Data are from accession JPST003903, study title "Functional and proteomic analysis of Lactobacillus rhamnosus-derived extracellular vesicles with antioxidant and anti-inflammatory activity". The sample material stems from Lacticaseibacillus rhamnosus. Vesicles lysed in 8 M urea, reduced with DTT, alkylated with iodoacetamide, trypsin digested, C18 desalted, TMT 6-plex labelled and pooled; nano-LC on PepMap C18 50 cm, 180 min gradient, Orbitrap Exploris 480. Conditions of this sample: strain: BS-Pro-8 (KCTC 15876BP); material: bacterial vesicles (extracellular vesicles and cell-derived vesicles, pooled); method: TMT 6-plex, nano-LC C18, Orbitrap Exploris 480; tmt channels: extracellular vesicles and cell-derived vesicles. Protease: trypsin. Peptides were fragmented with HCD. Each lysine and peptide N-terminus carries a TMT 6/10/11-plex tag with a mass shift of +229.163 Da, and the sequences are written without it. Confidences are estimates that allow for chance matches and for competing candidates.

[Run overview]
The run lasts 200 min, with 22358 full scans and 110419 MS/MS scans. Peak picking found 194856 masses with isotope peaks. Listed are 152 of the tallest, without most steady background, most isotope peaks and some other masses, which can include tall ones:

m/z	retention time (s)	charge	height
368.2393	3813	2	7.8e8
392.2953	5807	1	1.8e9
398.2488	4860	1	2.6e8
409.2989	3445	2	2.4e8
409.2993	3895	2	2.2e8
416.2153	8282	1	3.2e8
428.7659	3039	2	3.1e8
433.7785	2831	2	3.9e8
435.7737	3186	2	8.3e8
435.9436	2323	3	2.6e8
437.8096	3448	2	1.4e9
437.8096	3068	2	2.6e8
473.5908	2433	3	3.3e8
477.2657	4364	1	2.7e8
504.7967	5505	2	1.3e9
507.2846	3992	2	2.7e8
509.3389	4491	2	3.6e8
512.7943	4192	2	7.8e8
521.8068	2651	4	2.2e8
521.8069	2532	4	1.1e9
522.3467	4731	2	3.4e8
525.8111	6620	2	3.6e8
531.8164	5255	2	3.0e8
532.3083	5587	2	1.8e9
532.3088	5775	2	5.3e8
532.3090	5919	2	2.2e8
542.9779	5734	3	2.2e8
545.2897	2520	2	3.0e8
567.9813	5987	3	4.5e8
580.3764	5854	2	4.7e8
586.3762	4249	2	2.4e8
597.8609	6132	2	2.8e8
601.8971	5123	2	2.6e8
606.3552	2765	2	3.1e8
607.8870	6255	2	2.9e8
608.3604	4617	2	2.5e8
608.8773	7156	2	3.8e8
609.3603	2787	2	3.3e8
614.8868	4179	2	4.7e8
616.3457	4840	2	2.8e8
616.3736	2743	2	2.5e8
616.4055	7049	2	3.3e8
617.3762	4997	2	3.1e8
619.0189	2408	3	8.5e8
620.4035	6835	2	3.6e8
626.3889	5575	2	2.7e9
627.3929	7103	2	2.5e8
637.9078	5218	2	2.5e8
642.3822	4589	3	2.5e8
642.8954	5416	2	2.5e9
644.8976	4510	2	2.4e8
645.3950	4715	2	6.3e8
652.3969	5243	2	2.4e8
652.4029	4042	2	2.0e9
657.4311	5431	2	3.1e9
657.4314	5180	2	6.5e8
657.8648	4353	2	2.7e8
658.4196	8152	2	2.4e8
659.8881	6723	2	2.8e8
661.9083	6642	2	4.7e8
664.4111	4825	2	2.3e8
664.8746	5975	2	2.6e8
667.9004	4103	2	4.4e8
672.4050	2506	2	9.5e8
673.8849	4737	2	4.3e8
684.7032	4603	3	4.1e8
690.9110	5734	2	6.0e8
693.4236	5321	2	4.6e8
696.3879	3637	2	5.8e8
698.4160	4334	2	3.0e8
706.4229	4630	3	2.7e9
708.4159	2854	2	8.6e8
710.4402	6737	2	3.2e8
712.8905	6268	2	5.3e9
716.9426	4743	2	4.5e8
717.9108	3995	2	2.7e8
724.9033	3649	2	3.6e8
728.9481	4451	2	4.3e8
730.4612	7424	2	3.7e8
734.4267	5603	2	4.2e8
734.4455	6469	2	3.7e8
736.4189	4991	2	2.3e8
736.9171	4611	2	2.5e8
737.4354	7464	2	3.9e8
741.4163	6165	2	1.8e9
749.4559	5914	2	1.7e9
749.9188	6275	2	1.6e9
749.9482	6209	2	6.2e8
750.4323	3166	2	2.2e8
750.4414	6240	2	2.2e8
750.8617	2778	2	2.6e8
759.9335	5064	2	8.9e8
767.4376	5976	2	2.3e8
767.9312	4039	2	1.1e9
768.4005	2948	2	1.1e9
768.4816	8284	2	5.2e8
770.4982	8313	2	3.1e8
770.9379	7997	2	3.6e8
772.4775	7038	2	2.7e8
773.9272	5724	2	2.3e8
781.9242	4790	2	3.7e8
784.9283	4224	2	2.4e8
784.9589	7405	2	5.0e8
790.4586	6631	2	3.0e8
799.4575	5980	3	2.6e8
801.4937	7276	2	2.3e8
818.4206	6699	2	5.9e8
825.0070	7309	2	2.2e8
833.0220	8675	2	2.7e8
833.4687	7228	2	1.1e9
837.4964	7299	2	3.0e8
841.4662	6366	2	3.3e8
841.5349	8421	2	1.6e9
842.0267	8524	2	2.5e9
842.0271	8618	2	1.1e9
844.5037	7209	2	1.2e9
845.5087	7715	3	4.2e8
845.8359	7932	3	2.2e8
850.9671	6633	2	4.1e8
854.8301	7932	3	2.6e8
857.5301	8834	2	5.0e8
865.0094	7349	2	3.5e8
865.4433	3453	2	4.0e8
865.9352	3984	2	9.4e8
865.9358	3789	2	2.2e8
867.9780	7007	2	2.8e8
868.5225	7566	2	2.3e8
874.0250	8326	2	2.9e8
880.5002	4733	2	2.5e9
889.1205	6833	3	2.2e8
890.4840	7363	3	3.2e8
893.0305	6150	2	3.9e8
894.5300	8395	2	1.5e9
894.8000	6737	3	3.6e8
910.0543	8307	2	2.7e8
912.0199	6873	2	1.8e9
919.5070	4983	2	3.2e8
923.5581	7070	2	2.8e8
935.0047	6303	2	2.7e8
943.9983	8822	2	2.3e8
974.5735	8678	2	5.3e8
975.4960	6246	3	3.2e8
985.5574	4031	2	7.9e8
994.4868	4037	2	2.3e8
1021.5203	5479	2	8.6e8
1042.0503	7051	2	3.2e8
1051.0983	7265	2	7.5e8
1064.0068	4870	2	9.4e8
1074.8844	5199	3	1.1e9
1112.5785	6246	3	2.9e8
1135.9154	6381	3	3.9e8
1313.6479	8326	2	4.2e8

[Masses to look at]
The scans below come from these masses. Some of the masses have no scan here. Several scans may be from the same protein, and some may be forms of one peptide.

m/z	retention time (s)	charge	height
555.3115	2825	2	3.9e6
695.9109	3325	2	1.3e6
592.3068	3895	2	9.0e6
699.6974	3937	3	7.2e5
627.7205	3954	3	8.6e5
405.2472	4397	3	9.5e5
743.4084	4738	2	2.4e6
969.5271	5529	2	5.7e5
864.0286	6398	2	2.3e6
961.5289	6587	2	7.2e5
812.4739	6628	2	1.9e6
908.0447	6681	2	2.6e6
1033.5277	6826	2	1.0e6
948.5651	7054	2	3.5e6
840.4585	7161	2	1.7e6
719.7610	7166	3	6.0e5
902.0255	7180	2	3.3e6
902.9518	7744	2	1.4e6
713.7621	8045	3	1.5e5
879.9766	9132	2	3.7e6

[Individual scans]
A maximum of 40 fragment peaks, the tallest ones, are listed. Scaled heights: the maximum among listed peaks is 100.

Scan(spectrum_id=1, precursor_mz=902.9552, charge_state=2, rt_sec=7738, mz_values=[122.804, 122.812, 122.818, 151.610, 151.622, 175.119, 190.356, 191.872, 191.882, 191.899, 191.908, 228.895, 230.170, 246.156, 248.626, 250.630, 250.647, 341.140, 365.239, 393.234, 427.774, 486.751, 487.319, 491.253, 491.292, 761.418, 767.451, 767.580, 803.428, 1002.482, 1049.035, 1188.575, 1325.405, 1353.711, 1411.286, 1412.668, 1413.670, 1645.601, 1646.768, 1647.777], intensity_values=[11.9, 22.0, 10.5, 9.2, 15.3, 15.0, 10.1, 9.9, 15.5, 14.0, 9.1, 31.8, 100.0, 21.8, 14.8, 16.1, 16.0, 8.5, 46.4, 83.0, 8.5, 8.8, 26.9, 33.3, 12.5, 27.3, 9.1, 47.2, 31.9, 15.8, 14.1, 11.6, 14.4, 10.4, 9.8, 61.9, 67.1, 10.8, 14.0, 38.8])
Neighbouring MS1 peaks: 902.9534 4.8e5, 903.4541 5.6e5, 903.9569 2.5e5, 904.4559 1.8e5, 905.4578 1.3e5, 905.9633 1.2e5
Peak identities: [(175.119, "y1 +R"), (246.156, "y2 +A"), (803.428, "y7"), (1412.668, "y12"), (393.234, "b1 +Y"), (1002.482, "b6"), (1188.575, "b8 +SV"), (365.239, "a1"), (230.170, "tag ion"), (1413.670, "y12 iso1")]
Proposed peptide: YPSYFDSVIEEAR - 80%
Protein: Carboxypeptidase (CYJ91_00545, A0AAP8J249), if the peptide is right

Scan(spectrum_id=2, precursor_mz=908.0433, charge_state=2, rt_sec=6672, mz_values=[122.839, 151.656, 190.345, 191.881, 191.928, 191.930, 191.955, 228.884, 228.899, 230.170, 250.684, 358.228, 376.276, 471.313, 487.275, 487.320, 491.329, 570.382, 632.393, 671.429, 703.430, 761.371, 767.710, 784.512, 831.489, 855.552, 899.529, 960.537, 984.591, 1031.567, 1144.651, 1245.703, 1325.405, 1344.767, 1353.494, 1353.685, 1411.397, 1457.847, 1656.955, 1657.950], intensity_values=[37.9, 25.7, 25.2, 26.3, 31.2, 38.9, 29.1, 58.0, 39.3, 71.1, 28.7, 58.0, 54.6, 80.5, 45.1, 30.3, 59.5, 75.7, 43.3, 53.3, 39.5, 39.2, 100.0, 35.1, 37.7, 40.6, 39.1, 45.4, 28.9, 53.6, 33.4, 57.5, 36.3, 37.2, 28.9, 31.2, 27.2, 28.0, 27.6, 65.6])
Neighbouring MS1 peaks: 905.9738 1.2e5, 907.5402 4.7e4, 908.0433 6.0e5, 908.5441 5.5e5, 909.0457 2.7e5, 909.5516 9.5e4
Peak identities: [(376.276, "y1 +K"), (632.393, "y5"), (703.430, "y6 +A"), (831.489, "y7 +Q"), (960.537, "y8 +E"), (1031.567, "y9 +A"), (1144.651, "y10 +L"), (1245.703, "y11 +T"), (1344.767, "y12 +V"), (1457.847, "y13 +L"), (358.228, "b1 +Q"), (471.313, "b2 +L"), (570.382, "b3 +V"), (671.429, "b4 +T"), (784.512, "b5 +L"), (855.552, "b6 +A"), (984.591, "b7 +E"), (899.529, "precursor-NH3 2+"), (230.170, "tag ion")]
Proposed peptide: QLVTLAEQAGGAAK - 99%
Protein: phosphomevalonate kinase (BWR10_05125, A0AAX0K2F7)

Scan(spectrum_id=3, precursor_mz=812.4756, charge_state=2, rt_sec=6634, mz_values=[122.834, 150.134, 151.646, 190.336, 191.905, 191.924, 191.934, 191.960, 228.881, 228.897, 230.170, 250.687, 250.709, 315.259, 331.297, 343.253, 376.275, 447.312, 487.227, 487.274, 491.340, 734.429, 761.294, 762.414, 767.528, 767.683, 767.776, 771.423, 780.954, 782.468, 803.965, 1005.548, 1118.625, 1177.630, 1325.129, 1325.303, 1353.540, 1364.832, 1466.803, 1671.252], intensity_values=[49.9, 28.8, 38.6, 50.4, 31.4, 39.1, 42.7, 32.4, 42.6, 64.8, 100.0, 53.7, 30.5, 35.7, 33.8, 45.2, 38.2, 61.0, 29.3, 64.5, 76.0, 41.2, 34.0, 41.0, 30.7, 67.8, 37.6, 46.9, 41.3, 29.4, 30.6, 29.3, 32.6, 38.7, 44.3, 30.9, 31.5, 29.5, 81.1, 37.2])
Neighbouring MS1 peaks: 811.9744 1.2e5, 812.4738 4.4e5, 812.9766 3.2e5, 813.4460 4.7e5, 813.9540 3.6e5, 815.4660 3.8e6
Peak identities: [(376.275, "y1 +K"), (447.312, "y2 +A"), (1005.548, "y7"), (1118.625, "y8 +I"), (343.253, "b1 +L"), (734.429, "b4 +YID"), (1177.630, "b8"), (315.259, "a1"), (803.965, "precursor-NH3 2+"), (230.170, "tag ion")]
Proposed peptide: LYIDSQLDAK - 99%
Protein: phosphomevalonate kinase (BWR10_05125, A0AAX0K2F7)

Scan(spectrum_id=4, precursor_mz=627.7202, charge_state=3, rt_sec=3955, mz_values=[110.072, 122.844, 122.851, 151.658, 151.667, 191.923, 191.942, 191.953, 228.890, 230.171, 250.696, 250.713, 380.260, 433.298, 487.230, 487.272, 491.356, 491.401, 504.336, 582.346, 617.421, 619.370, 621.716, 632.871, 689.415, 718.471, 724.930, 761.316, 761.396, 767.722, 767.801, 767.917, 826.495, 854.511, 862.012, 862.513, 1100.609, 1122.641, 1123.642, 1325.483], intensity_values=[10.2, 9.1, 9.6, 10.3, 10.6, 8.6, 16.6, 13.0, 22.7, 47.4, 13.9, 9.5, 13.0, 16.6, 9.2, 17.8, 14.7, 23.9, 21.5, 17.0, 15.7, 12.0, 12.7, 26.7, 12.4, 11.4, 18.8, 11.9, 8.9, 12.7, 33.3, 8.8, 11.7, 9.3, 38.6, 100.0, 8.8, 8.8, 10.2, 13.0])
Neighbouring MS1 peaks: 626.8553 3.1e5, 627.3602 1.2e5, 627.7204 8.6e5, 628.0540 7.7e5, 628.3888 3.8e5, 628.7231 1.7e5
Peak identities: [(433.298, "y2 +GK"), (504.336, "y3 +A"), (617.421, "y4 +I"), (718.471, "y5 +T"), (1122.641, "y9"), (380.260, "b3 2+ +TAK"), (582.346, "b7 2+"), (632.871, "b8 2+ +T"), (689.415, "b9 2+ +I"), (724.930, "b10 2+ +A"), (621.716, "precursor-H2O 3+"), (230.171, "tag ion"), (1123.642, "y9 iso1")]
Proposed peptide: TAKPSGYTIAGK - 90%
Protein: Carboxypeptidase (CYJ91_00545, A0AAP8J249)

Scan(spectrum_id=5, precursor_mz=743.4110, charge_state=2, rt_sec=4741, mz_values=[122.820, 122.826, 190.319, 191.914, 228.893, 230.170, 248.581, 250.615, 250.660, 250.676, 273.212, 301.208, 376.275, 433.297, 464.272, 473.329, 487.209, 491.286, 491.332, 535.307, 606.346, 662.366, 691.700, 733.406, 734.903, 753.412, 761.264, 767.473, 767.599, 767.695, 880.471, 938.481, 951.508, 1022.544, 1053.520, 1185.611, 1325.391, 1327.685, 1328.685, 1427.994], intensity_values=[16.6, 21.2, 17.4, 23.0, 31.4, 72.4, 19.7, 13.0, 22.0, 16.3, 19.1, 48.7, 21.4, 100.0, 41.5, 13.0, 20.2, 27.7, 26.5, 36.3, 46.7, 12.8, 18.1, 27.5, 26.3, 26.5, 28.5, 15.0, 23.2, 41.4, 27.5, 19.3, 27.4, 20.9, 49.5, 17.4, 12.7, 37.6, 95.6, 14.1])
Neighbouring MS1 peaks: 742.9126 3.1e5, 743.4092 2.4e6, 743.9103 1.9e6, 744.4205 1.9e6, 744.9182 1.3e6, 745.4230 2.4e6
Peak identities: [(376.275, "y1 +K"), (433.297, "y2 +G"), (662.366, "y4 +ND"), (733.406, "y5 +A"), (880.471, "y6 +F"), (951.508, "y7 +A"), (1022.544, "y8 +A"), (1185.611, "y9 +Y"), (301.208, "b1 +A"), (464.272, "b2 +Y"), (535.307, "b3 +A"), (606.346, "b4 +A"), (753.412, "b5 +F"), (1053.520, "b8 +AND"), (273.212, "a1"), (230.170, "tag ion")]
Proposed peptide: AYAAFANDGK - 99%
Protein: Carboxypeptidase (CYJ91_00545, A0AAP8J249)

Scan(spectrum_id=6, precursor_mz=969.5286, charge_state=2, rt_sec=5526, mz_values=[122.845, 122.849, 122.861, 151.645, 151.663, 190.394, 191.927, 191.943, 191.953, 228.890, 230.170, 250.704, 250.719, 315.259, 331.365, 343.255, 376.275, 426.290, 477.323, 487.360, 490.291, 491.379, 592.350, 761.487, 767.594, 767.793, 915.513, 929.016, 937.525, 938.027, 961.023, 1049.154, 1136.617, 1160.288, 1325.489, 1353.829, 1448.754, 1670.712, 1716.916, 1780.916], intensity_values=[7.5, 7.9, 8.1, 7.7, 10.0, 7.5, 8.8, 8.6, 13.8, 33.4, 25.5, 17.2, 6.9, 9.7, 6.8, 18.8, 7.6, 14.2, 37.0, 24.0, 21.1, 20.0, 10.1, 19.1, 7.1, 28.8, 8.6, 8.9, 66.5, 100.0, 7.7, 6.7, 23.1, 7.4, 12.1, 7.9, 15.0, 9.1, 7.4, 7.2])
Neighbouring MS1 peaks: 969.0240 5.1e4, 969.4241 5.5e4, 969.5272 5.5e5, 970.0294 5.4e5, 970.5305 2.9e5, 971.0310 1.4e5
Peak identities: [(376.275, "y1 +K"), (477.323, "y2 +T"), (592.350, "y3 +D"), (1136.617, "y8"), (1448.754, "y11 +PNT"), (343.255, "b1 +L"), (490.291, "b2 +M(+15.99)"), (426.290, "b2-CH4SO"), (315.259, "a1"), (937.525, "precursor-CH4SO 2+"), (230.170, "tag ion"), (938.027, "precursor-CH4SO 2+ iso1")]
Proposed peptide: LM(+15.99)PNTPQTAFDTK - 99%
Protein: Carboxypeptidase (CYJ91_00545, A0AAP8J249)

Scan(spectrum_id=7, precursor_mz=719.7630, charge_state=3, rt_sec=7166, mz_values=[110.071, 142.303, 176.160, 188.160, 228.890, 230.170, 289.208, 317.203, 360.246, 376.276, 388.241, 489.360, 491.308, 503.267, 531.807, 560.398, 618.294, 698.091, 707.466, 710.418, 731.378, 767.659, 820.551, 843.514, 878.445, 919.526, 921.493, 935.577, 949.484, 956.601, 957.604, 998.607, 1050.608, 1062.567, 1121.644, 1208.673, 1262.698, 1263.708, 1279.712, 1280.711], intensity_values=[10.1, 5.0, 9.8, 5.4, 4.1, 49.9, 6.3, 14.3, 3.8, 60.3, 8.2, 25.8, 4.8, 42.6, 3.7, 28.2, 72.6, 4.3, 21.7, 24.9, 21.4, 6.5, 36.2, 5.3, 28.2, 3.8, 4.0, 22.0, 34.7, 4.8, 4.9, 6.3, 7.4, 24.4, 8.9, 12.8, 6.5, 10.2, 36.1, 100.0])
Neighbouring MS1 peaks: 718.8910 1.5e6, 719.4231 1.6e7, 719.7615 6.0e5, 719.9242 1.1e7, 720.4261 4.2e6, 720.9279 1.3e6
Peak identities: [(376.276, "y1 +K"), (489.360, "y2 +L"), (531.807, "y7 2+"), (317.203, "b1 +S"), (843.514, "b6"), (956.601, "b7 +L"), (998.607, "y7-CH4SO"), (289.208, "a1"), (110.071, "immonium H"), (230.170, "tag ion"), (957.604, "b7 iso1")]
Proposed peptide: SLSVINLHPM(+15.99)VETLK with an M+2 precursor - 60%
Protein: VanZ family protein (BWR10_05315, A0AAX0K434), if the peptide is right

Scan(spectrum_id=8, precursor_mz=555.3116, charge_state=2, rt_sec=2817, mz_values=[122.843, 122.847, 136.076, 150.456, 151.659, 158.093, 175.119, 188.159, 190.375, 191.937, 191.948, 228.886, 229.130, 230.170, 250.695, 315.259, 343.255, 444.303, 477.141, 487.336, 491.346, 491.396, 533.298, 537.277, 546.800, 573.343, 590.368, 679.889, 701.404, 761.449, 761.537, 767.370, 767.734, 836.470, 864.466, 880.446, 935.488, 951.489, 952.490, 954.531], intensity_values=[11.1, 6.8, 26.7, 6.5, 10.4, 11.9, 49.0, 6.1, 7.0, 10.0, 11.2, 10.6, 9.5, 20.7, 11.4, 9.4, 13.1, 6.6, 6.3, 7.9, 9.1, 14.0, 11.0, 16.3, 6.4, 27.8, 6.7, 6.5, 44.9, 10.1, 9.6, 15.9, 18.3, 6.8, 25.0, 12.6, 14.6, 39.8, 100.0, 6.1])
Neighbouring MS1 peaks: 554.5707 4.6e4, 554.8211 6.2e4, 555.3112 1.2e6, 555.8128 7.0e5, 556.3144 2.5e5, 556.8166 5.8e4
Peak identities: [(175.119, "y1 +R"), (537.277, "y4 +QYA"), (767.370, "y6 +TE"), (343.255, "b1 +L"), (444.303, "b2 +T"), (573.343, "b3 +E"), (701.404, "b4 +Q"), (864.466, "b5 +Y"), (158.093, "y1-NH3"), (229.130, "y2-NH3"), (315.259, "a1"), (836.470, "a5"), (546.800, "precursor-NH3 2+"), (136.076, "immonium Y"), (230.170, "tag ion")]
Proposed peptide: LTEQYAR - 90%
Protein: phosphomevalonate kinase (BWR10_05125, A0AAX0K2F7)

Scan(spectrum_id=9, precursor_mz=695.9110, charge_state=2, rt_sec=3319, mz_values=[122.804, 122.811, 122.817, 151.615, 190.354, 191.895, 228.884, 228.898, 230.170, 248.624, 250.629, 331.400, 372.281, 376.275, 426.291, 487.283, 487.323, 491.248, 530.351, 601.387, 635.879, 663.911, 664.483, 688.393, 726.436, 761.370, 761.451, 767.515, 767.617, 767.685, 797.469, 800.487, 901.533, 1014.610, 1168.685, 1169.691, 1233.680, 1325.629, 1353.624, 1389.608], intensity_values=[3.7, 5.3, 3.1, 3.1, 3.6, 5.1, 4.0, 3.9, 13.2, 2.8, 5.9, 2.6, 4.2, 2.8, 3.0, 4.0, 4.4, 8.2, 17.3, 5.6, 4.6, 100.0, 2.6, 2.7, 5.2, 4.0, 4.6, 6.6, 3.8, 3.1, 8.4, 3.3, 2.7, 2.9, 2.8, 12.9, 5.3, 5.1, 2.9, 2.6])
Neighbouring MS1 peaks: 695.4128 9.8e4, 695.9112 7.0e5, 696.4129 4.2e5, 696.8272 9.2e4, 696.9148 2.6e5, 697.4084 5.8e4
Peak identities: [(376.275, "y1 +K"), (530.351, "y3 +PG"), (601.387, "y4 +A"), (800.487, "y6 +AQ"), (901.533, "y7 +T"), (1014.610, "y8 +I"), (426.291, "b2-CH4SO"), (726.436, "b5-CH4SO"), (797.469, "b6-CH4SO"), (663.911, "precursor-CH4SO 2+"), (230.170, "tag ion")]
Proposed peptide: M(+15.99)ITAQAPGK - 90%
Protein: phosphomevalonate kinase (BWR10_05125, A0AAX0K2F7)

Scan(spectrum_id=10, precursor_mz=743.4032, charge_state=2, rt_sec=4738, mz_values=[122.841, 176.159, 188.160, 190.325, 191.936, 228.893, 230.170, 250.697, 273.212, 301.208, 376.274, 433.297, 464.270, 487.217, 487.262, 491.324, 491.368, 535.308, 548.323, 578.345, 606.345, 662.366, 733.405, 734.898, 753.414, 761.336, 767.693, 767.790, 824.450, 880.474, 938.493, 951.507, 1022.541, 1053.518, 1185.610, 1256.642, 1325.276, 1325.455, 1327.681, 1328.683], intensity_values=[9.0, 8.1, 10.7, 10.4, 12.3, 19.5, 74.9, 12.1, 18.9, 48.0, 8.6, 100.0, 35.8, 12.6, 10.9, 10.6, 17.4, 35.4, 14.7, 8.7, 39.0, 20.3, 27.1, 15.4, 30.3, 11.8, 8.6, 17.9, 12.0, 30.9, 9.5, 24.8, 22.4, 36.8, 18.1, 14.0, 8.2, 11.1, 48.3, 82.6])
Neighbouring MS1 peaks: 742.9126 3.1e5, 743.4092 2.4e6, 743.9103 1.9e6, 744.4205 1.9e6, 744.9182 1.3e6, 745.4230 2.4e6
The same precursor as scan 5 and at about the same time. Recurring here: scan 5's y1, y2, y4, y5, y6, y7, y8 and y9.
Peak identities: [(376.274, "y1 +K"), (433.297, "y2 +G"), (548.323, "y3 +D"), (662.366, "y4 +N"), (733.405, "y5 +A"), (880.474, "y6 +F"), (951.507, "y7 +A"), (1022.541, "y8 +A"), (1185.610, "y9 +Y"), (301.208, "b1 +A"), (464.270, "b2 +Y"), (535.308, "b3 +A"), (606.345, "b4 +A"), (753.414, "b5 +F"), (824.450, "b6 +A"), (938.493, "b7 +N"), (1053.518, "b8 +D"), (273.212, "a1"), (734.898, "precursor-NH3 2+"), (230.170, "tag ion")]
Proposed peptide: AYAAFANDGK - 90%
Protein: Carboxypeptidase (CYJ91_00545, A0AAP8J249)

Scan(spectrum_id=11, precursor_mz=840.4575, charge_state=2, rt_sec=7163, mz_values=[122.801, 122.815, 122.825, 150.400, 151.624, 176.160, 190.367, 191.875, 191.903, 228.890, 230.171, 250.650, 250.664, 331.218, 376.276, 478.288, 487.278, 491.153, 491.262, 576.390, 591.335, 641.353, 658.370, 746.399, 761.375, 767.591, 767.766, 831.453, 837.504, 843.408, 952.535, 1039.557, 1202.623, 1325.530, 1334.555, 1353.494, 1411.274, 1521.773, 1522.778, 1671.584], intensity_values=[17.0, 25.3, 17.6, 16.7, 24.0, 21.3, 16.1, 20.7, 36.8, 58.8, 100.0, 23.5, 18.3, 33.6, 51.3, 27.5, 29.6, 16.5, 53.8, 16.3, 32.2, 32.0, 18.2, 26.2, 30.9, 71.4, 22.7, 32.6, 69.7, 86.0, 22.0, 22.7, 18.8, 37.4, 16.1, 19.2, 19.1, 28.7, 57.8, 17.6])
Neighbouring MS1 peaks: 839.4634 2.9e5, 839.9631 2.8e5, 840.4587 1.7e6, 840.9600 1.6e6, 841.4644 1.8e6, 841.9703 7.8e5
Peak identities: [(376.276, "y1 +K"), (576.390, "y3 +SI"), (837.504, "y6 +GGF"), (952.535, "y7 +N(+0.98)"), (1039.557, "y8 +S"), (1202.623, "y9 +Y"), (331.218, "b1 +T"), (478.288, "b2 +F"), (641.353, "b3 +Y"), (843.408, "b5 +SN(+0.98)"), (831.453, "precursor-H2O 2+"), (230.171, "tag ion")]
Proposed peptide: TFYSN(+0.98)GGFSIK - 99%
Protein: Carboxypeptidase (CYJ91_00545, A0AAP8J249)

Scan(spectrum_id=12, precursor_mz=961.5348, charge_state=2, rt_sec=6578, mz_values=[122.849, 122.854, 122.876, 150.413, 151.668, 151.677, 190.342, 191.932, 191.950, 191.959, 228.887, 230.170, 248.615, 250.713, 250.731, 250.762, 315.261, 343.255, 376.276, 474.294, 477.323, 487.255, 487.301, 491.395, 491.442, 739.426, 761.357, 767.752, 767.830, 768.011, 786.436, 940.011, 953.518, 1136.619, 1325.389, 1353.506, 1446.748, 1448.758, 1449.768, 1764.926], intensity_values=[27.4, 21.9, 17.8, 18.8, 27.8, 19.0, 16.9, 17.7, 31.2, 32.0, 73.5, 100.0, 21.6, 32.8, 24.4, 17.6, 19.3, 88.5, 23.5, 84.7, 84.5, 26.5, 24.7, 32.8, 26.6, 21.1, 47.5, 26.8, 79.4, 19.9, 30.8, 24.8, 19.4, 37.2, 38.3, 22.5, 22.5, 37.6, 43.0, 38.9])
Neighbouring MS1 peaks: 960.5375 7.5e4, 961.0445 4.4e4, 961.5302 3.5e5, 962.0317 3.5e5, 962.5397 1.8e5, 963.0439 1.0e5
Against scan 6, the neutral mass is about 15.99 Da lighter. Recurring here: that scan's b1, y1, y2, y8 and y11. Shifted by that mass: that scan's b2 to 474.294.
Peak identities: [(376.276, "y1 +K"), (477.323, "y2 +T"), (739.426, "y4 +FD"), (1136.619, "y8"), (1448.758, "y11 +PNT"), (343.255, "b1 +L"), (474.294, "b2 +M"), (786.436, "b5 +PNT"), (315.261, "a1"), (230.170, "tag ion"), (1449.768, "y11 iso1")]
Proposed peptide: LMPNTPQTAFDTK - 90%
Protein: Carboxypeptidase (CYJ91_00545, A0AAP8J249)

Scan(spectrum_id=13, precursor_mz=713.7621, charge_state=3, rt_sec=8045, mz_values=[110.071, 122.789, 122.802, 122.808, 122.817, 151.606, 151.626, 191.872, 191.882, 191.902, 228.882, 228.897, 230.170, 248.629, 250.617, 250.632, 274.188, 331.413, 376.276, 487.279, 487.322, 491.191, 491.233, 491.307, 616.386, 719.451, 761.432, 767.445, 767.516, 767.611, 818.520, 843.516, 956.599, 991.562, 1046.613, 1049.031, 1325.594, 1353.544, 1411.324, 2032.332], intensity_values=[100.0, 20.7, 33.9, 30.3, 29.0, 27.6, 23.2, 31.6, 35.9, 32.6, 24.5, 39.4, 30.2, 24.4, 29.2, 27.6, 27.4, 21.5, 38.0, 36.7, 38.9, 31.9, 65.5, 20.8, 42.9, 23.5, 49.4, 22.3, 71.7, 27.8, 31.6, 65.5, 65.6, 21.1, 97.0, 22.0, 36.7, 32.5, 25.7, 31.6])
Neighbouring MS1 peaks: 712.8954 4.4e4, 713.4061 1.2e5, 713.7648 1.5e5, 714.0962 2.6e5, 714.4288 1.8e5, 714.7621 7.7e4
Peak identities: [(376.276, "y1 +K"), (719.451, "y4 +ETL"), (818.520, "y5 +V"), (1046.613, "y7 +PM"), (616.386, "b4"), (843.516, "b6 +IN"), (956.599, "b7 +L"), (110.071, "immonium H"), (230.170, "tag ion")]
Proposed peptide: SLSVINLHPMVETLK - 95%
Protein: VanZ family protein (BWR10_05315, A0AAX0K434)

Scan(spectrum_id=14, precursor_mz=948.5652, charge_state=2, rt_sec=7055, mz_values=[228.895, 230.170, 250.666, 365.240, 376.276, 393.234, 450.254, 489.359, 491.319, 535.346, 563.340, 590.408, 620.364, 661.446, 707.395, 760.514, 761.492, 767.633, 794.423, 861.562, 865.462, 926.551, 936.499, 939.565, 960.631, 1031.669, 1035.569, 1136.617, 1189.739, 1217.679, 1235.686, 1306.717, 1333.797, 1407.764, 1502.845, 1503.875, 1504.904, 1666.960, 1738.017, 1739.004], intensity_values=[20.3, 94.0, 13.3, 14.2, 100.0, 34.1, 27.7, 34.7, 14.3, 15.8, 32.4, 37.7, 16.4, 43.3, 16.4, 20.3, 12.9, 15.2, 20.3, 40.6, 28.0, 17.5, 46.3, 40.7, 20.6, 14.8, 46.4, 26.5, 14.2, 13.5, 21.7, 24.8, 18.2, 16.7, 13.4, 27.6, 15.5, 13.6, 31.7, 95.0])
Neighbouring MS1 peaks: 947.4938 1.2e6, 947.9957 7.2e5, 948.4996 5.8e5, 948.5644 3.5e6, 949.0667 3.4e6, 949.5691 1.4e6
Peak identities: [(376.276, "y1 +K"), (489.359, "y2 +I"), (590.408, "y3 +T"), (661.446, "y4 +A"), (760.514, "y5 +V"), (861.562, "y6 +T"), (960.631, "y7 +V"), (1031.669, "y8 +A"), (1189.739, "y10 +SA"), (1333.797, "y12 +GS"), (393.234, "b1 +Y"), (450.254, "b2 +G"), (563.340, "b3 +L"), (620.364, "b4 +G"), (707.395, "b5 +S"), (794.423, "b6 +S"), (865.462, "b7 +A"), (936.499, "b8 +A"), (1035.569, "b9 +V"), (1136.617, "b10 +T"), (1235.686, "b11 +V"), (1306.717, "b12 +A"), (1407.764, "b13 +T"), (1217.679, "b11-H2O"), (1502.845, "b14-H2O"), (365.240, "a1"), (535.346, "a3"), (939.565, "precursor-H2O 2+"), (230.170, "tag ion")]
Proposed peptide: YGLGSSAAVTVATIK - 99%
Protein: phosphomevalonate kinase (BWR10_05125, A0AAX0K2F7)

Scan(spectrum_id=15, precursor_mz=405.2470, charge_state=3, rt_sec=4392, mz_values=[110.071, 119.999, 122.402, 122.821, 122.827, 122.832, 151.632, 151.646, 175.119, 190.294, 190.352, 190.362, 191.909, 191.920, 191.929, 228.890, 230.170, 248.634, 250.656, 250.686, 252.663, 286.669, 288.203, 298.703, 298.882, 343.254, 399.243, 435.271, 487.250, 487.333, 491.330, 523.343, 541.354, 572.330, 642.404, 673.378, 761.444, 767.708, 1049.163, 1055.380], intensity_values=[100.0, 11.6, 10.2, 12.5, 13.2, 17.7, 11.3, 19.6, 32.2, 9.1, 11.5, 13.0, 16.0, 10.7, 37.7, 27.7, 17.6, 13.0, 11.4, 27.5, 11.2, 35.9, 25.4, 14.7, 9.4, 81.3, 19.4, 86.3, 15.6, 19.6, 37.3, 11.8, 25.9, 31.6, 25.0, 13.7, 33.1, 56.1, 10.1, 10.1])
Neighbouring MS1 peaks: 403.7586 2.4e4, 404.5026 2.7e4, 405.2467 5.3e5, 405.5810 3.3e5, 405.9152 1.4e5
Peak identities: [(175.119, "y1 +R"), (288.203, "y2 +I"), (435.271, "y3 +F"), (572.330, "y4 +H"), (286.669, "y4 2+"), (673.378, "y5 +T"), (343.254, "b1 +L"), (541.354, "b3 +PT"), (642.404, "b4 +T"), (523.343, "b3-H2O"), (761.444, "b5-H2O"), (399.243, "precursor-H2O 3+"), (110.071, "immonium H"), (230.170, "tag ion")]
Proposed peptide: LPTTHFIR - 95%
Protein: Carboxypeptidase (CYJ91_00545, A0AAP8J249)

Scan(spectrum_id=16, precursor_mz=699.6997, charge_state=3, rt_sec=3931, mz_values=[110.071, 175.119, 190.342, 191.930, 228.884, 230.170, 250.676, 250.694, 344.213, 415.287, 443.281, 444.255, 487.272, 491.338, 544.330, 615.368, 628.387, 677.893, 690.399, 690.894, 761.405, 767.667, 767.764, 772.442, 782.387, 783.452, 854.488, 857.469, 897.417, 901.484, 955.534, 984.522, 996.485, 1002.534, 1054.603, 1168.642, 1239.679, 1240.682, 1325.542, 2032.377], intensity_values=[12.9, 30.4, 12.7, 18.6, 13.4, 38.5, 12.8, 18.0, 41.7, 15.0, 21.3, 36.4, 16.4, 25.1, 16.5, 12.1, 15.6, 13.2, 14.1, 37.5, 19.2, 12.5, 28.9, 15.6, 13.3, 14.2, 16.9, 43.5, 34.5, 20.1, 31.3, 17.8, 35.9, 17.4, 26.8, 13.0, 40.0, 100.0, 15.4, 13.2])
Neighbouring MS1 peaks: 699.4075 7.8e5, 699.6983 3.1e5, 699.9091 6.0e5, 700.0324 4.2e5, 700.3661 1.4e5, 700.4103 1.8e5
Peak identities: [(175.119, "y1 +R"), (444.255, "y4 +PAT"), (782.387, "y7 +NSH"), (897.417, "y8 +D"), (996.485, "y9 +V"), (628.387, "b4"), (772.442, "b6 +SG"), (901.484, "b7 +E"), (1002.534, "b8 +T"), (984.522, "b8-H2O"), (110.071, "immonium H"), (230.170, "tag ion")]
Proposed peptide: IVDASGETVVDNSHPATR - 99%
Protein: Carboxypeptidase (CYJ91_00545, A0AAP8J249)
Probably co-isolated: NVTAGANPVGIR (2+, m/z 699.41): b2 443.281, b3 544.330, b4 615.368, y8 783.452, y9 854.488, b7 857.469, y10 955.534, y11 1054.603

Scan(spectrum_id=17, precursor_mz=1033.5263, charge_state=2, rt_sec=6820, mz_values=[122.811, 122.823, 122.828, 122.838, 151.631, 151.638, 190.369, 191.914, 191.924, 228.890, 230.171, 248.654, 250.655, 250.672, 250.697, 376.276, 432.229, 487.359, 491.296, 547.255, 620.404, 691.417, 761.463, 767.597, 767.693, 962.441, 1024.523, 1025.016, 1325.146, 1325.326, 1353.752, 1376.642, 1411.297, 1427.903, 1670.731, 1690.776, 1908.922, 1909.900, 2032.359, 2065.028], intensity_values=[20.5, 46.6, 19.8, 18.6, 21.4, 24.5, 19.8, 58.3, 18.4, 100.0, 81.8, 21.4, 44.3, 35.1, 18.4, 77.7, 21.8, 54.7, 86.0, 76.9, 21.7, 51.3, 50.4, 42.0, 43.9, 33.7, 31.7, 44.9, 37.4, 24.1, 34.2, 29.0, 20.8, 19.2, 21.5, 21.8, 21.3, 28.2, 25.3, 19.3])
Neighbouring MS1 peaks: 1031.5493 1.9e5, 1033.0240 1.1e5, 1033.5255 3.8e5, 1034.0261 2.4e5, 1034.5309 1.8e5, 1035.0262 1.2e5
Peak identities: [(376.276, "y1 +K"), (691.417, "y4 +SID"), (432.229, "b2 +SD"), (547.255, "b3 +D"), (962.441, "b6 +TWQ"), (1690.776, "b13"), (1024.523, "precursor-H2O 2+"), (1025.016, "precursor-NH3 2+"), (230.171, "tag ion")]
Proposed peptide: SDDTWQGIQDSIDK - 90%
Protein: Carboxypeptidase (CYJ91_00545, A0AAP8J249)

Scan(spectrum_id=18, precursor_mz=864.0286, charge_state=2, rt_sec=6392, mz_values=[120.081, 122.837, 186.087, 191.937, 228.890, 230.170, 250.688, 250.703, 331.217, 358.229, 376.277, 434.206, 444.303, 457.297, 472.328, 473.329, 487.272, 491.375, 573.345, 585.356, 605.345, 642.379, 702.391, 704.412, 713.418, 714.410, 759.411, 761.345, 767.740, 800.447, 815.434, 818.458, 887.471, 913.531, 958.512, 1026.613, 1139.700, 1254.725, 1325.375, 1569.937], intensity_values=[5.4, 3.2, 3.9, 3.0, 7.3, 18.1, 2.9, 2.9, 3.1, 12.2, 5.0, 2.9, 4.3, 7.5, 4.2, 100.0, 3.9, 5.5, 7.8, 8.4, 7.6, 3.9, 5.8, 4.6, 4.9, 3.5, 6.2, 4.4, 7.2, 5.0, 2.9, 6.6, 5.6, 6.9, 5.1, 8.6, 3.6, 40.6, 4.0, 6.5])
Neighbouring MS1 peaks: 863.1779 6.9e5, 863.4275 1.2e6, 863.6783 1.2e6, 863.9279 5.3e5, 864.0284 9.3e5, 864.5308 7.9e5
Peak identities: [(376.277, "y1 +K"), (473.329, "y2 +P"), (358.229, "b1 +Q"), (457.297, "b2 +V"), (585.356, "b3 +Q"), (642.379, "b4 +G"), (713.418, "b5 +A"), (800.447, "b6 +S"), (913.531, "b7 +I"), (1026.613, "b8 +I"), (1139.700, "b9 +L"), (1254.725, "b10 +D"), (186.087, "int QG"), (230.170, "tag ion")]
Proposed peptide: QVQGASIILDPK - 99%
Protein: Carboxypeptidase (CYJ91_00545, A0AAP8J249)

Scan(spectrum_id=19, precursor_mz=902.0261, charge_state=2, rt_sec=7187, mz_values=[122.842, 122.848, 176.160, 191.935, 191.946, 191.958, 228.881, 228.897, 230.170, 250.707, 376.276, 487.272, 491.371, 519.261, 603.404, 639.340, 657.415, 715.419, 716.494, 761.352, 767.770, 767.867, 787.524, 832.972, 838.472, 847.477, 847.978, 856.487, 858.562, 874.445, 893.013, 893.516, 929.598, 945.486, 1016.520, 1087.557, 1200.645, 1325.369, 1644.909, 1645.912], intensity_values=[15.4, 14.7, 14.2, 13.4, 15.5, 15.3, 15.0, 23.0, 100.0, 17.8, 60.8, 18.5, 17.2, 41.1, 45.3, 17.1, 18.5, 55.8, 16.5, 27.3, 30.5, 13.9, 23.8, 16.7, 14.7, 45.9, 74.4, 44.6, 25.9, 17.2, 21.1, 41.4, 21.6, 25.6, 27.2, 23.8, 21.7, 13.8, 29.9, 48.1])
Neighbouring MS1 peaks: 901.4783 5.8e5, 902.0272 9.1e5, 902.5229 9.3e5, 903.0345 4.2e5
Peak identities: [(376.276, "y1 +K"), (603.404, "y4 +GGL"), (716.494, "y5 +L"), (787.524, "y6 +A"), (858.562, "y7 +A"), (929.598, "y8 +A"), (519.261, "b3 +SSD"), (874.445, "b6 +QNL"), (945.486, "b7 +A"), (1016.520, "b8 +A"), (1087.557, "b9 +A"), (1200.645, "b10 +L"), (893.013, "precursor-H2O 2+"), (893.516, "precursor-NH3 2+"), (230.170, "tag ion")]
Proposed peptide: SSDQNLAAALGGLK - 99%
Protein: Carboxypeptidase (CYJ91_00545, A0AAP8J249)

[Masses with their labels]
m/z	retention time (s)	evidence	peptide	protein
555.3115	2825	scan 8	LTEQYAR	phosphomevalonate kinase (A0AAX0K2F7)
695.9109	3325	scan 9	M(+15.99)ITAQAPGK	phosphomevalonate kinase (A0AAX0K2F7)
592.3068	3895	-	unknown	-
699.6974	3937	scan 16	IVDASGETVVDNSHPATR	Carboxypeptidase (A0AAP8J249)
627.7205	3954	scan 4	TAKPSGYTIAGK	Carboxypeptidase (A0AAP8J249)
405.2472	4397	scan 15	LPTTHFIR	Carboxypeptidase (A0AAP8J249)
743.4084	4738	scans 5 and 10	AYAAFANDGK	Carboxypeptidase (A0AAP8J249)
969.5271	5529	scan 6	LM(+15.99)PNTPQTAFDTK	Carboxypeptidase (A0AAP8J249)
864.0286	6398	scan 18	QVQGASIILDPK	Carboxypeptidase (A0AAP8J249)
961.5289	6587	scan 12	LMPNTPQTAFDTK	Carboxypeptidase (A0AAP8J249)
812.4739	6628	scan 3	LYIDSQLDAK	phosphomevalonate kinase (A0AAX0K2F7)
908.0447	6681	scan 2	QLVTLAEQAGGAAK	phosphomevalonate kinase (A0AAX0K2F7)
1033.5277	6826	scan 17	SDDTWQGIQDSIDK	Carboxypeptidase (A0AAP8J249)
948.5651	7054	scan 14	YGLGSSAAVTVATIK	phosphomevalonate kinase (A0AAX0K2F7)
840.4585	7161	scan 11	TFYSN(+0.98)GGFSIK	Carboxypeptidase (A0AAP8J249)
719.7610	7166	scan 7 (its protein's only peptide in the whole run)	SLSVINLHPM(+15.99)VETLK with an M+2 precursor (uncertain)	VanZ family protein (A0AAX0K434), if the peptide is right (rests on one peptide)
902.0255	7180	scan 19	SSDQNLAAALGGLK	Carboxypeptidase (A0AAP8J249)
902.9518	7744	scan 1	YPSYFDSVIEEAR (uncertain)	Carboxypeptidase (A0AAP8J249), if the peptide is right
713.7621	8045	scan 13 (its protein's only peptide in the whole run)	SLSVINLHPMVETLK	VanZ family protein (A0AAX0K434) (rests on one peptide)
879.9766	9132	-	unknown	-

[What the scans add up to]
- Scans 2, 3, 8, 9 and 14: 5 peptides of phosphomevalonate kinase (BWR10_05125, A0AAX0K2F7). These scans cover residues 1-9, 84-90, 101-110, 115-129 and 300-313 of its 357 residues.
- Scans 4, 5, 6, 10, 11, 12, 15, 16, 17, 18 and 19: 9 peptides of Carboxypeptidase (CYJ91_00545, A0AAP8J249). These scans cover residues 100-110, 333-344, 461-474, 485-502, 504-521, 547-558, 620-632 and 646-659 of its 680 residues. Scan 1 may belong here too.